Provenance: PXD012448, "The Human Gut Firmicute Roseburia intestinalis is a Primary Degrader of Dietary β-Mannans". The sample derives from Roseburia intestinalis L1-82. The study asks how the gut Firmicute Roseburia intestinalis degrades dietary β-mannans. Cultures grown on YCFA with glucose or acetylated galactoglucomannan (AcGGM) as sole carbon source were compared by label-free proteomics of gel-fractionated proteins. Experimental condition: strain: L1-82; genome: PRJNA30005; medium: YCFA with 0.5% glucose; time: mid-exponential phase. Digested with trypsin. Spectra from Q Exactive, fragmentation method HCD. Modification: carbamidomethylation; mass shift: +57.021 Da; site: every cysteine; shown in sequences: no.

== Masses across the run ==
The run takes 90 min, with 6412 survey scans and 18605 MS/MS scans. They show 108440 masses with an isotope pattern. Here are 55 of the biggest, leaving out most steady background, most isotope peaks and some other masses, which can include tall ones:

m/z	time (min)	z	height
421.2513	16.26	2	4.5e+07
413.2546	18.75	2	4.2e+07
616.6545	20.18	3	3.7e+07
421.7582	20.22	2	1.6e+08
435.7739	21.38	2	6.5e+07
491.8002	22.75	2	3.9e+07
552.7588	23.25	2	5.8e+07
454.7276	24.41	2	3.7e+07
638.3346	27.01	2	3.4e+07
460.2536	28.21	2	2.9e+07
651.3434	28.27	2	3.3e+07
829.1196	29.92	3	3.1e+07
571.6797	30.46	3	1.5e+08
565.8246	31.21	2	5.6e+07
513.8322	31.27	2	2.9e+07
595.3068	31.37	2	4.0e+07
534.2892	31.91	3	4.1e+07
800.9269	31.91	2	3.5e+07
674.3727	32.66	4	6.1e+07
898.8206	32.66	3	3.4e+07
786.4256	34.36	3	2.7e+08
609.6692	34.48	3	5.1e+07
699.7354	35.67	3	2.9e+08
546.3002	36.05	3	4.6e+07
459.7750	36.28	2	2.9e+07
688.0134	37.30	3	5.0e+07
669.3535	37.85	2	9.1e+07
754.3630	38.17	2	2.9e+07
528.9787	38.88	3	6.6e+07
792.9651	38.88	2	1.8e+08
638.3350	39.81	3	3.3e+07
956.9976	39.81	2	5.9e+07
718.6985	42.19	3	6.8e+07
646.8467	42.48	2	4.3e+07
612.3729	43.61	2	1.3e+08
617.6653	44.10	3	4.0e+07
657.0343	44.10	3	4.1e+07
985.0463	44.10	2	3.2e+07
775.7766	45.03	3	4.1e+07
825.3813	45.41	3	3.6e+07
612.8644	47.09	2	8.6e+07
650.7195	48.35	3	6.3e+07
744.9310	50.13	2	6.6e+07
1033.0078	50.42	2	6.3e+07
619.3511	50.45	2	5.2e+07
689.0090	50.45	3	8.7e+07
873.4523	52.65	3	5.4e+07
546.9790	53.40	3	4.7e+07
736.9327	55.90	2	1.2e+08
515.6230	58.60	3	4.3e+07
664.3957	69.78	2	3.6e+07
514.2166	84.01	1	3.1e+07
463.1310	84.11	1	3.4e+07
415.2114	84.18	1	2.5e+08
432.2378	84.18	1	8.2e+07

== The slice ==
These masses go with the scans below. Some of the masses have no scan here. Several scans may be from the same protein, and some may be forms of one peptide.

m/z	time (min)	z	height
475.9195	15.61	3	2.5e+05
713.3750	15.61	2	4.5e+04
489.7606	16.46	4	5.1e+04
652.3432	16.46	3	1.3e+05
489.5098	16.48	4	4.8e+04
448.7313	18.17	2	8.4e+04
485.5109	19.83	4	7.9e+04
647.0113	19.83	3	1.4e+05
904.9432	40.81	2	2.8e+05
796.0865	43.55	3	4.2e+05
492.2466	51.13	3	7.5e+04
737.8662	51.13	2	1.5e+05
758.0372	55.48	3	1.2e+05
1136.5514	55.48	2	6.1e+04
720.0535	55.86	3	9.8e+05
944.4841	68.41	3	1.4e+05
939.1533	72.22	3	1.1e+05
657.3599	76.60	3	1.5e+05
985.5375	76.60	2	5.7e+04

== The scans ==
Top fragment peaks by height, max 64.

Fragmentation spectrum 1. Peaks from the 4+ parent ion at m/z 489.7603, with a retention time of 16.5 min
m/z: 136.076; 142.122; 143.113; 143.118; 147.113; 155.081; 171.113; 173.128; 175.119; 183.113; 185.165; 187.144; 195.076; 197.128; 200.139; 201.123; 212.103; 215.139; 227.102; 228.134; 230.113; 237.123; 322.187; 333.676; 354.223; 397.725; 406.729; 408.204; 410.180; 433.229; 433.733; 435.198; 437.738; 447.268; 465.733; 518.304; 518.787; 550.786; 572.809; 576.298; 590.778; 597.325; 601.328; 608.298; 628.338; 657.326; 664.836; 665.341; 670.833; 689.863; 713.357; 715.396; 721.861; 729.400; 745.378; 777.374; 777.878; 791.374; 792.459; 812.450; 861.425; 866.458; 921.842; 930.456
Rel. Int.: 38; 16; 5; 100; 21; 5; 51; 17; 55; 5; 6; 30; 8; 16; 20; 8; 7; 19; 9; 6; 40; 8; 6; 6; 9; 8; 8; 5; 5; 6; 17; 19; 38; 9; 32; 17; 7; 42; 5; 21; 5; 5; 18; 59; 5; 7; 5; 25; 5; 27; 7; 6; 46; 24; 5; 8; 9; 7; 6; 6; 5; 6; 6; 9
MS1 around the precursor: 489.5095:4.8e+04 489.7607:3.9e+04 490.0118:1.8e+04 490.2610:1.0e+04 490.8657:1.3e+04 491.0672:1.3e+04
Explained peaks: [(143.118, "a2"), (608.298, "y11++"), (175.119, "y1"), (171.113, "b2"), (721.861, "y13++"), (550.786, "y10++"), (230.113, "TQ internal"), (465.733, "y8++"), (187.144, "IT-CO internal"), (689.863, "y13-CH4SO++"), (665.341, "y6"), (729.400, "y7-CH4SO"), (576.298, "y11-CH4SO++"), (200.139, "NI-CO internal"), (215.139, "IT internal"), (518.304, "y5"), (433.733, "y8-CH4SO++"), (197.128, "IT-H2O internal"), (777.878, "y14-NH3++ iso1"), (930.456, "y8"), (447.268, "y4"), (777.374, "y14-NH3++"), (518.787, "y10-CH4SO++"), (212.103, "TQ-H2O internal"), (228.134, "NI internal"), (866.458, "y8-CH4SO"), (664.836, "y12++"), (572.809, "b11-H2O++")]
Best candidate: AVITQNIDGLHQM[Oxidation]AGSKR selected as M+1
Match confidence: 98%

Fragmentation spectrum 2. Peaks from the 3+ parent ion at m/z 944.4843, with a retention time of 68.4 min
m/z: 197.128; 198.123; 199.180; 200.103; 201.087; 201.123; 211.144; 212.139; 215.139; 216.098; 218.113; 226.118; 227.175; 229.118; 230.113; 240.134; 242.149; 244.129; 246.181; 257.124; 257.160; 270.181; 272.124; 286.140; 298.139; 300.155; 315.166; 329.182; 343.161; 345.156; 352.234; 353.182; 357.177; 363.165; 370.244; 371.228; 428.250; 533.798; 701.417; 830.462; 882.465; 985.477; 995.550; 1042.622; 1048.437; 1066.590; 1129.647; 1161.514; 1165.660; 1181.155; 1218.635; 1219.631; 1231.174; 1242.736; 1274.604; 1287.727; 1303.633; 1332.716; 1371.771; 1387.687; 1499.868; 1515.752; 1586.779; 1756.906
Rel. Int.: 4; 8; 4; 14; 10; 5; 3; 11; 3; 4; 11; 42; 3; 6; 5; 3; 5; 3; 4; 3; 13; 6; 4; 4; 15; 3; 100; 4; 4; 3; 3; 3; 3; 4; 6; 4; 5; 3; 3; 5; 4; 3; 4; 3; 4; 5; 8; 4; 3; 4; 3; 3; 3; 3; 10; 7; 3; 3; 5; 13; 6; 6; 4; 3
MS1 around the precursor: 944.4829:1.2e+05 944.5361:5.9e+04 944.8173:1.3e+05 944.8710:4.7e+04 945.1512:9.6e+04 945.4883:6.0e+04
Explained peaks: [(315.166, "y3"), (226.118, "PQ internal"), (298.139, "y3-NH3"), (200.103, "y2-H2O"), (1387.687, "b13"), (218.113, "y2"), (201.087, "y2-NH3"), (1274.604, "b12"), (198.123, "PQ-CO internal"), (229.118, "DL internal"), (1515.752, "b14"), (428.250, "y4"), (242.149, "IQ internal"), (201.123, "DL-CO internal"), (1586.779, "b15"), (286.140, "GEV internal"), (272.124, "b3-H2O"), (216.098, "SQ internal"), (1048.437, "b10"), (363.165, "FSQ internal"), (329.182, "SQI internal"), (199.180, "LL-CO internal"), (1161.514, "b11"), (227.175, "LL internal"), (345.156, "FSQ-H2O internal"), (300.155, "TTP internal"), (211.144, "IP internal"), (357.177, "GLGE internal"), (257.124, "QAG internal")]
Best candidate: STTPM[Oxidation]DGRADLLIQAGLGEVFSQIPQA
Match confidence: 90%

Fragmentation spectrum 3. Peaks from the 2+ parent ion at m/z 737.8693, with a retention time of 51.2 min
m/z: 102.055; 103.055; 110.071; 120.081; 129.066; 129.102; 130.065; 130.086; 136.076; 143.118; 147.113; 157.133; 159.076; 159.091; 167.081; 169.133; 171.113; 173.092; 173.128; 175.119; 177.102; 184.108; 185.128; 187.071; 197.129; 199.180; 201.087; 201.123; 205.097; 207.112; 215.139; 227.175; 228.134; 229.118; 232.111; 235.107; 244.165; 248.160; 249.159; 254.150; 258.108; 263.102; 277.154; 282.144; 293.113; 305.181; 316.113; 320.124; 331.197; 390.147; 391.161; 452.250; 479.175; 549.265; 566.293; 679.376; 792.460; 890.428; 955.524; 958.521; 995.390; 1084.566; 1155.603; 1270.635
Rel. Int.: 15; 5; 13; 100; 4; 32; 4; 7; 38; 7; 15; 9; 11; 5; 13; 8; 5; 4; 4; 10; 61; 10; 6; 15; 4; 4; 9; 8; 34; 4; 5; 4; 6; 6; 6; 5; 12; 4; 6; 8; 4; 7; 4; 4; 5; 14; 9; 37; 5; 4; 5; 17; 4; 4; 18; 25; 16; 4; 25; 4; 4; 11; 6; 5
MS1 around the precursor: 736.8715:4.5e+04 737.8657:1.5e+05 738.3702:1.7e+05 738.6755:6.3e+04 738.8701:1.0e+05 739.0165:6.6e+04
Explained peaks: [(120.081, "immonium F"), (177.102, "a2"), (136.076, "immonium Y"), (320.124, "b3"), (205.097, "b2"), (129.102, "y1-H2O"), (955.524, "y8"), (679.376, "y6"), (566.293, "y5"), (452.250, "y4"), (792.460, "y7"), (147.113, "y1"), (102.055, "immonium E"), (187.071, "DA internal"), (305.181, "y3"), (159.076, "GT internal"), (1084.566, "y9"), (201.087, "AE internal"), (316.113, "DAE internal"), (130.086, "y1-NH3"), (263.102, "FD internal"), (1155.603, "y10"), (249.159, "YI-CO internal"), (228.134, "LN internal"), (391.161, "b4"), (1270.635, "y11"), (293.113, "EY internal"), (235.107, "FD-CO internal"), (549.265, "y5-NH3"), (277.154, "YI internal"), (479.175, "DAEY internal"), (227.175, "IL internal"), (248.160, "y2"), (173.092, "AE-CO internal"), (199.180, "IL-CO internal")]
Best candidate: GFDAEYILNFGTK
Match confidence: 99%

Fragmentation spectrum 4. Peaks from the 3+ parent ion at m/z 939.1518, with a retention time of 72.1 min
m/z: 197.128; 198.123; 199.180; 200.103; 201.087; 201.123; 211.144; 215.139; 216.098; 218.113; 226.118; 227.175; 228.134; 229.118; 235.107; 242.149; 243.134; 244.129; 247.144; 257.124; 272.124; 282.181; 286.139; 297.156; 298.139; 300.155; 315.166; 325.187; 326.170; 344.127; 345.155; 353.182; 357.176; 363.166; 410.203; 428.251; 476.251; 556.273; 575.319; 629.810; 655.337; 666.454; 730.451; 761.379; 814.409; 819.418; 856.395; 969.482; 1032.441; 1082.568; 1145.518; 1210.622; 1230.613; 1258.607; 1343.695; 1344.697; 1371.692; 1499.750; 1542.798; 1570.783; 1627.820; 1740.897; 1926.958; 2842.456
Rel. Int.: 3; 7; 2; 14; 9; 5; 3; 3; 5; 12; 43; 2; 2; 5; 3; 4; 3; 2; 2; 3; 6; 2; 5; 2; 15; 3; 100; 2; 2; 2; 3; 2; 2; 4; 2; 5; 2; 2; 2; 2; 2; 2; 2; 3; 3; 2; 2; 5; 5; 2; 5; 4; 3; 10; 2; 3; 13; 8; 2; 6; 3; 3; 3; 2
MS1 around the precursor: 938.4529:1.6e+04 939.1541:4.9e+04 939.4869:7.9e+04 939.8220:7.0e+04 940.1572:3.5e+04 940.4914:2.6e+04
Against scan 2, this peptide measures about 16.00 Da lighter. Recurring here: that scan's y2, y3 and y4. Shifted by that mass: that scan's b10 to 1032.441, b11 to 1145.518, b12 to 1258.607, b13 to 1371.692, b14 to 1499.750.
Explained peaks: [(315.166, "y3"), (226.118, "PQ internal"), (298.139, "y3-NH3"), (200.103, "y2-H2O"), (1371.692, "b13"), (218.113, "y2"), (1258.607, "b12"), (201.087, "y2-NH3"), (1499.750, "b14"), (198.123, "PQ-CO internal"), (1570.783, "b15"), (272.124, "b3-H2O"), (216.098, "SQ internal"), (1145.518, "b11"), (428.251, "y4"), (286.139, "GEV internal"), (201.123, "DL-CO internal"), (1032.441, "b10"), (229.118, "DL internal"), (363.166, "FSQ internal"), (242.149, "IQ internal"), (1926.958, "b19"), (345.155, "FSQ-H2O internal"), (1740.897, "b17"), (1627.820, "b16"), (814.409, "b16++"), (1344.697, "a13 iso1"), (257.124, "QAG internal"), (211.144, "IP internal"), (235.107, "FS internal"), (300.155, "TTP internal"), (1230.613, "a12"), (1542.798, "a15"), (199.180, "LL-CO internal"), (476.251, "FSQI internal"), (344.127, "PMD internal"), (247.144, "VF internal"), (629.810, "b12++"), (1343.695, "a13"), (227.175, "LL internal"), (228.134, "GLG internal"), (357.176, "GLGE internal"), (297.156, "y3-H2O")]
Best candidate: STTPMDGRADLLIQAGLGEVFSQIPQA
Match confidence: 90%

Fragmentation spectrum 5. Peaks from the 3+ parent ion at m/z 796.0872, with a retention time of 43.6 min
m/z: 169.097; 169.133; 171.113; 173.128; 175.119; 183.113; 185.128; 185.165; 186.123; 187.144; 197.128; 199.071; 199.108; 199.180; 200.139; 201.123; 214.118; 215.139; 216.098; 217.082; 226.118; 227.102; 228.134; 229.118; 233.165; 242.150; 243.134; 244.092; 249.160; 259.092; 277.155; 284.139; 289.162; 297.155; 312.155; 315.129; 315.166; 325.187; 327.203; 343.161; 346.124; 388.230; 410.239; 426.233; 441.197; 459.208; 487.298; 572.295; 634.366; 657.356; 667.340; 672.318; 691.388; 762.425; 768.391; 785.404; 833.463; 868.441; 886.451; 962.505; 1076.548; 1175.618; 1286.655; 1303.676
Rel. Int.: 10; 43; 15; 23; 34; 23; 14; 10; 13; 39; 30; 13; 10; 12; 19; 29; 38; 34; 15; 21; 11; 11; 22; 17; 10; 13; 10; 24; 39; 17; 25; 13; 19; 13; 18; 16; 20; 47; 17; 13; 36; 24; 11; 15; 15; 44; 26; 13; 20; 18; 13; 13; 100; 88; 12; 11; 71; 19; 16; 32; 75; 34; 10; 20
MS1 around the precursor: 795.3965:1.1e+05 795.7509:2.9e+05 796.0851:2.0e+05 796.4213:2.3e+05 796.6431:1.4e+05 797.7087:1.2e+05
Explained peaks: [(962.505, "y8"), (1303.676, "y11"), (868.441, "b7"), (1286.655, "y11-NH3"), (233.165, "a2")]
Best candidate: LFEIIHDTNDLIHAELLHDK
Match confidence: 35%

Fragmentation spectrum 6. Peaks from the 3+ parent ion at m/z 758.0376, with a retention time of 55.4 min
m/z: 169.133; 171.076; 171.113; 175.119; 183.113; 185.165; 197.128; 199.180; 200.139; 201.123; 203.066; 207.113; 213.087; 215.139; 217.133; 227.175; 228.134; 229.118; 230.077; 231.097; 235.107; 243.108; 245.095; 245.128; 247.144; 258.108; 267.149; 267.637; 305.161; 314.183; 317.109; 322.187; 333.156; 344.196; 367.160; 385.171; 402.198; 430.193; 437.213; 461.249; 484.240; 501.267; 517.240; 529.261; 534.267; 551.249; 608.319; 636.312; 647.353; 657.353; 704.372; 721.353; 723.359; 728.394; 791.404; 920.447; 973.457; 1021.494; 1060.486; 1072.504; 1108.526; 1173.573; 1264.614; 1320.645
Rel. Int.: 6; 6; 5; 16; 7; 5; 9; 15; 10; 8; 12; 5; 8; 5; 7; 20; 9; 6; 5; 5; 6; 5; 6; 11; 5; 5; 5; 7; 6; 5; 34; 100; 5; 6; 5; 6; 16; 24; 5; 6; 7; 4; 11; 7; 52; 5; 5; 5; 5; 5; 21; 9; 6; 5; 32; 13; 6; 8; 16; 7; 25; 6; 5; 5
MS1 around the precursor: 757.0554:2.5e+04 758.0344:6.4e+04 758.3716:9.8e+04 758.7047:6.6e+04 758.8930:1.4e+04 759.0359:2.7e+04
Explained peaks: [(322.187, "y2"), (534.267, "y4"), (317.109, "b3"), (791.404, "y7"), (1108.526, "y10"), (430.193, "b4"), (704.372, "y6"), (175.119, "y1"), (402.198, "a4"), (920.447, "y8"), (203.066, "b2"), (517.240, "y4-NH3"), (200.139, "NI-CO internal"), (228.134, "NI internal"), (1021.494, "y9"), (213.087, "PD internal"), (529.261, "b5"), (267.637, "y4++"), (305.161, "y2-NH3"), (1264.614, "y12"), (647.353, "y5"), (230.077, "DN internal"), (171.113, "GI internal"), (333.156, "FGGA internal"), (231.097, "TE internal"), (437.213, "y3"), (247.144, "VF internal"), (243.108, "GGAG internal"), (501.267, "a5")]
Best candidate: SDNIVFFGGAGVSTESGIPDFR
Match confidence: 99%

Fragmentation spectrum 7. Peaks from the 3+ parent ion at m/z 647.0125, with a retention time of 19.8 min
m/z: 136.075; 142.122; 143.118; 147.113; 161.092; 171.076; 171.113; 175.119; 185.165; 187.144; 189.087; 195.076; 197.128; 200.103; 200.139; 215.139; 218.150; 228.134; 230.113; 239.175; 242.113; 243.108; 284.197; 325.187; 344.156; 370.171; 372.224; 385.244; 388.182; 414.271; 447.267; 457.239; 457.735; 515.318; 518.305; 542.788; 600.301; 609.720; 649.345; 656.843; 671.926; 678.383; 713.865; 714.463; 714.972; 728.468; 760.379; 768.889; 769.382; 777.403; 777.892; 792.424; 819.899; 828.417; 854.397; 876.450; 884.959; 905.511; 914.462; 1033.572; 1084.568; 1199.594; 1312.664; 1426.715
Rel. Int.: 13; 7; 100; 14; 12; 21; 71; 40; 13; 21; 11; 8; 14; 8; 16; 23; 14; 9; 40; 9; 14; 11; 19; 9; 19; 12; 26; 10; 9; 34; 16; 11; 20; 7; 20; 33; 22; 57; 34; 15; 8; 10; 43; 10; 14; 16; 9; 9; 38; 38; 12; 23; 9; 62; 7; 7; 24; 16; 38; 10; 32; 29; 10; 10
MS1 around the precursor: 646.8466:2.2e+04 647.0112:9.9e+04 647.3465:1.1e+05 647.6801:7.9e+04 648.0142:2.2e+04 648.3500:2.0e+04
Explained peaks: [(143.118, "a2"), (171.113, "b2"), (828.417, "y15++"), (713.865, "y13++"), (175.119, "y1"), (230.113, "TQ internal"), (777.403, "y7"), (914.462, "y8"), (769.382, "y14-NH3++"), (649.345, "y6"), (542.788, "y10++"), (1084.568, "y10"), (1199.594, "y11"), (884.959, "y16++"), (215.139, "IT internal"), (600.301, "y11++"), (187.144, "IT-CO internal"), (457.735, "y8++"), (518.305, "y5"), (284.197, "b3"), (344.156, "TQN internal"), (200.139, "NI-CO internal"), (447.267, "y4"), (656.843, "y12++"), (197.128, "IT-H2O internal"), (777.892, "y14++"), (243.108, "QN internal"), (457.239, "ITQN internal"), (1426.715, "y13"), (385.244, "b4"), (819.899, "y15-NH3++"), (228.134, "NI internal"), (768.889, "y14-H2O++"), (760.379, "y7-NH3"), (876.450, "y16-NH3++")]
Best candidate: AVITQNIDGLHQMAGSKR
Match confidence: 99%

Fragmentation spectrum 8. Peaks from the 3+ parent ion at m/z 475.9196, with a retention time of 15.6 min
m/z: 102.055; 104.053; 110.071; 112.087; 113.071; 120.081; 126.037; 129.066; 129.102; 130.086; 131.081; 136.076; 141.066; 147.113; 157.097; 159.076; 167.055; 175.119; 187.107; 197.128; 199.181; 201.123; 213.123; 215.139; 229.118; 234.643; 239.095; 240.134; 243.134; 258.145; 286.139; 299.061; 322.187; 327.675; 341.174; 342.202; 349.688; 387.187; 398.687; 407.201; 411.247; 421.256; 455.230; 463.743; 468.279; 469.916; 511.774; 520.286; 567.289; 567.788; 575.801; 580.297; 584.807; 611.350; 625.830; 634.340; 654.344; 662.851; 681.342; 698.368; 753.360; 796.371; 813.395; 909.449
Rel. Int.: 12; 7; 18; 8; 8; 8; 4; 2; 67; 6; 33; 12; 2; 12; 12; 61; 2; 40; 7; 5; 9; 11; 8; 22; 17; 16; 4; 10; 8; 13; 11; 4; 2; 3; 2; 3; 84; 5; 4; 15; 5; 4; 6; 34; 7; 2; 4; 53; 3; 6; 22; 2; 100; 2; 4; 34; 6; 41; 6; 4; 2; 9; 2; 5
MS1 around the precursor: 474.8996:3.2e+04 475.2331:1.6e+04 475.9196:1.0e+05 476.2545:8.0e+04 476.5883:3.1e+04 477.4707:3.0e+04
Explained peaks: [(584.807, "y9++"), (349.688, "y5++"), (129.102, "GV-CO internal"), (159.076, "b2"), (520.286, "y8++"), (662.851, "y11++"), (175.119, "y1"), (634.340, "y10++"), (463.743, "y7++"), (131.081, "a2"), (575.801, "y9-H2O++"), (215.139, "EL-CO internal"), (110.071, "immonium H"), (229.118, "VE internal"), (234.643, "y3++"), (407.201, "y6++"), (258.145, "b3"), (157.097, "GV internal"), (102.055, "immonium E"), (201.123, "VE-CO internal"), (286.139, "GVE internal"), (240.134, "b3-H2O"), (796.371, "y6-NH3"), (243.134, "EL internal"), (112.087, "immonium R-NH3"), (468.279, "y3"), (455.230, "y7-NH3++"), (654.344, "y11-NH3++"), (681.342, "y5-NH3"), (909.449, "y7-NH3"), (387.187, "b4"), (698.368, "y5"), (625.830, "y10-NH3++"), (511.774, "y8-NH3++"), (398.687, "y6-NH3++"), (342.202, "VEL internal"), (341.174, "y5-NH3++"), (141.066, "b2-H2O"), (469.916, "prec-H2O+++"), (580.297, "y4-NH3"), (813.395, "y6")]
Best candidate: TGVELIDTEHRR
Match confidence: 99%

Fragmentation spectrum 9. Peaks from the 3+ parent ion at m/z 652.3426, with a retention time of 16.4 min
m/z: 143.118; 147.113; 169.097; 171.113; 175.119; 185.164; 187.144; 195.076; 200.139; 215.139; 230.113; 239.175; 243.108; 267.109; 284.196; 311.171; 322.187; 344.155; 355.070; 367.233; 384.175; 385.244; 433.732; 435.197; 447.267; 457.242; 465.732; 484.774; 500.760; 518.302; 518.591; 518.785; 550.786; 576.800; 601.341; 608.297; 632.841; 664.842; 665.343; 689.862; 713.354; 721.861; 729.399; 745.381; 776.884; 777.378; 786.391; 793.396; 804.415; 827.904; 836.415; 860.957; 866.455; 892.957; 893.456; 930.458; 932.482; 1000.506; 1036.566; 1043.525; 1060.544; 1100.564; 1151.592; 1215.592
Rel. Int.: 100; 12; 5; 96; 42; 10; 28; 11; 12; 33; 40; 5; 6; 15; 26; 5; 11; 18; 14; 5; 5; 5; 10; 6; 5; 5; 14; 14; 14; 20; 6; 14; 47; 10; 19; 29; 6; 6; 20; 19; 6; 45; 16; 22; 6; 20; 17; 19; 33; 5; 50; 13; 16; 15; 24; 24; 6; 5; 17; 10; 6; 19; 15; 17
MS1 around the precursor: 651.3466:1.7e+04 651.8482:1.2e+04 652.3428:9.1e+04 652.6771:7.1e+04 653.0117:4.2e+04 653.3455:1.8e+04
Against scan 7, this peptide measures about 15.99 Da heavier. Recurring here: scan 7's b2, b3, b4, y1, y4 and y5. Shifted by that mass, divided by the ion's charge: that scan's y6 to 665.343, y7 to 793.396, y8 to 930.458, y8++ to 465.732, y10 to 1100.564.
Explained peaks: [(143.118, "a2"), (171.113, "b2"), (836.415, "y15++"), (550.786, "y10++"), (721.861, "y13++"), (175.119, "y1"), (230.113, "TQ internal"), (804.415, "y15-CH4SO++"), (215.139, "IT internal"), (608.297, "y11++"), (187.144, "IT-CO internal"), (284.196, "b3"), (893.456, "y16++ iso1"), (930.458, "y8"), (665.343, "y6"), (777.378, "y14-NH3++"), (518.302, "y5"), (601.341, "y6-CH4SO"), (689.862, "y13-CH4SO++"), (793.396, "y7"), (1100.564, "y10"), (344.155, "TQN internal"), (1036.566, "y10-CH4SO"), (1215.592, "y11"), (729.399, "y7-CH4SO"), (866.455, "y8-CH4SO"), (892.957, "y16++"), (1151.592, "y11-CH4SO"), (518.785, "y10-CH4SO++"), (465.732, "y8++"), (860.957, "y16-CH4SO++"), (433.732, "y8-CH4SO++"), (664.842, "y12++"), (632.841, "y12-CH4SO++"), (243.108, "QN internal"), (713.354, "y13-NH3++"), (776.884, "y14-H2O++"), (457.242, "ITQN internal"), (385.244, "b4"), (447.267, "y4"), (827.904, "y15-NH3++"), (367.233, "b4-H2O")]
Best candidate: AVITQNIDGLHQM[Oxidation]AGSKR
Match confidence: 99%

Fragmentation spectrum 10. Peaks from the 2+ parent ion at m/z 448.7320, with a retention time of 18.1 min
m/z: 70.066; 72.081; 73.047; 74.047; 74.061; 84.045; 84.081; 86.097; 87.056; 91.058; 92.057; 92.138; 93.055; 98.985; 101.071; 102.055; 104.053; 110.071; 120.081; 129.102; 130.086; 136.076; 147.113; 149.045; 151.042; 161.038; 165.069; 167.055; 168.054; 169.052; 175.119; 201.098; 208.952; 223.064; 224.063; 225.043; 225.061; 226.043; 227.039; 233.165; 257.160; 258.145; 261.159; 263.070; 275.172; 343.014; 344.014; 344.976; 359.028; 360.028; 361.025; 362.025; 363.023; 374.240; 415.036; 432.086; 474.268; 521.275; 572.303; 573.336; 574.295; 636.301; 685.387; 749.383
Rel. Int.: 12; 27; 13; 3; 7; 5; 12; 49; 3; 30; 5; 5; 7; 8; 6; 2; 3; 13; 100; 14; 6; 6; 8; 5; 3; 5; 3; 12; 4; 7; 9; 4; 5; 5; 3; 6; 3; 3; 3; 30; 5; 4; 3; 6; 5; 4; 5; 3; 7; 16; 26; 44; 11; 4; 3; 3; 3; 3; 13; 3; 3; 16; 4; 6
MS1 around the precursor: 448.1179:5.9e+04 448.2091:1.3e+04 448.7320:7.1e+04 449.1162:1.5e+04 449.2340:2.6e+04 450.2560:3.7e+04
Explained peaks: [(120.081, "immonium F"), (86.097, "immonium L/I"), (233.165, "a2"), (72.081, "immonium V"), (636.301, "y5"), (129.102, "y1-H2O"), (572.303, "y5-CH4SO"), (84.081, "immonium K-NH3"), (147.113, "y1"), (263.070, "DM[Oxidation] internal"), (130.086, "y1-NH3"), (749.383, "y6"), (101.071, "immonium Q"), (275.172, "y2"), (257.160, "y2-H2O"), (84.045, "immonium Q-NH3"), (685.387, "y6-CH4SO"), (258.145, "y2-NH3"), (374.240, "y3"), (261.159, "b2"), (104.053, "immonium M"), (521.275, "y4")]
Best candidate: FLDM[Oxidation]VQK
Match confidence: 99%

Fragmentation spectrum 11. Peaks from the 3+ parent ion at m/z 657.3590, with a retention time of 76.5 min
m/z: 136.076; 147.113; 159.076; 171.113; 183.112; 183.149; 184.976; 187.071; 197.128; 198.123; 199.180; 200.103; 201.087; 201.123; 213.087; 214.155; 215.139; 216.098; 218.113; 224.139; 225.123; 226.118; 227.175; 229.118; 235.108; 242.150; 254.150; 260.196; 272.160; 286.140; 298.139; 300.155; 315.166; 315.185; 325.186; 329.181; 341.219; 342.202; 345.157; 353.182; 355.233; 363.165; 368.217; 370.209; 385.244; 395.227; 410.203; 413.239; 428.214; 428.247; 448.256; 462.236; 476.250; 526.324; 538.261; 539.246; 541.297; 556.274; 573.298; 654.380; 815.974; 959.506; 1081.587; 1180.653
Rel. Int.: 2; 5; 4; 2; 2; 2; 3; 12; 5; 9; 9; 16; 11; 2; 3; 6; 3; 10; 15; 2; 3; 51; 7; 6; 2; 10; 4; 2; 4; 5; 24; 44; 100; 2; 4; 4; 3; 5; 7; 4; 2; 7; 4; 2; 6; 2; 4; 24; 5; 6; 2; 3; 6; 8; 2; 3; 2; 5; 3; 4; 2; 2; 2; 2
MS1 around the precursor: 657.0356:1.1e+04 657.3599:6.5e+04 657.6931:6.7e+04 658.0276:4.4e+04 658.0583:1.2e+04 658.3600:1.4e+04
Relative to scan 4, this peptide measures about 845.38 Da lighter. Recurring here: that scan's y2, y3 and y4. Shifted by that mass: scan 4's b12 to 413.239 (b4 here), b13 to 526.324 (b5 here), b14 to 654.380 (b6 here), b19 to 1081.587 (b11 here).
Explained peaks: [(315.166, "y3"), (226.118, "PQ internal"), (300.155, "b3"), (413.239, "b4"), (298.139, "y3-NH3"), (200.103, "y2-H2O"), (218.113, "y2"), (187.071, "b2"), (201.087, "y2-NH3"), (242.150, "IQ internal"), (216.098, "SQ internal"), (199.180, "LL-CO internal"), (198.123, "PQ-CO internal"), (526.324, "b5"), (363.165, "FSQ internal"), (227.175, "LL internal"), (345.157, "FSQ-H2O internal"), (214.155, "IQ-CO internal"), (385.244, "a4"), (428.247, "y4"), (476.250, "FSQI internal"), (229.118, "DL internal"), (286.140, "GEV internal"), (342.202, "DLL internal"), (654.380, "b6"), (272.160, "a3"), (159.076, "a2"), (329.181, "SQI internal"), (462.236, "VFSQ internal"), (201.123, "DL-CO internal"), (395.227, "b4-H2O"), (1081.587, "b11"), (235.108, "FS internal"), (370.209, "IQAG internal"), (171.113, "GL internal"), (1180.653, "b12"), (355.233, "LIQ internal")]
Best candidate: ADLLIQAGLGEVFSQIPQA
Match confidence: 99%

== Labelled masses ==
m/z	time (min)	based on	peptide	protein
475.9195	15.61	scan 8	TGVELIDTEHRR	Hemerythrin HHE cation binding domain protein (C7G822)
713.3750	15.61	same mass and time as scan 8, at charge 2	TGVELIDTEHRR	Hemerythrin HHE cation binding domain protein (C7G822)
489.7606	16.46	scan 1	AVITQNIDGLHQM[Oxidation]AGSKR selected as M+1	cobB
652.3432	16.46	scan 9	AVITQNIDGLHQM[Oxidation]AGSKR	cobB
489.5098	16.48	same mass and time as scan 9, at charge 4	AVITQNIDGLHQM[Oxidation]AGSKR	cobB
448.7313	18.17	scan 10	FLDM[Oxidation]VQK	cobB
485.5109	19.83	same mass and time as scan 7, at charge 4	AVITQNIDGLHQMAGSKR	cobB
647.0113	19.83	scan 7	AVITQNIDGLHQMAGSKR	cobB
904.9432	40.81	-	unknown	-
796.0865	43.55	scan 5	LFEIIHDTNDLIHAELLHDK (only a guess)	Hemerythrin HHE cation binding domain protein (C7G822), if the peptide is right
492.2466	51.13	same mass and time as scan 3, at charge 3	GFDAEYILNFGTK	cobB
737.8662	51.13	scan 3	GFDAEYILNFGTK	cobB
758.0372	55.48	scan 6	SDNIVFFGGAGVSTESGIPDFR	cobB
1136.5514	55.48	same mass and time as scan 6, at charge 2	SDNIVFFGGAGVSTESGIPDFR	cobB
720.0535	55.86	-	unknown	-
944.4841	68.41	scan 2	STTPM[Oxidation]DGRADLLIQAGLGEVFSQIPQA	cobB
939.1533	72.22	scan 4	STTPMDGRADLLIQAGLGEVFSQIPQA	cobB
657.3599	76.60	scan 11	ADLLIQAGLGEVFSQIPQA	cobB
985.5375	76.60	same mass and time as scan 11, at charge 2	ADLLIQAGLGEVFSQIPQA	cobB

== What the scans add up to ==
- Scans 1, 2, 3, 4, 6, 7, 9, 10 and 11: 6 peptides of NAD-dependent protein deacetylase (cobB, C7G9A6). These scans cover residues 7-35, 98-115, 134-146 and 216-242 of its 242 residues.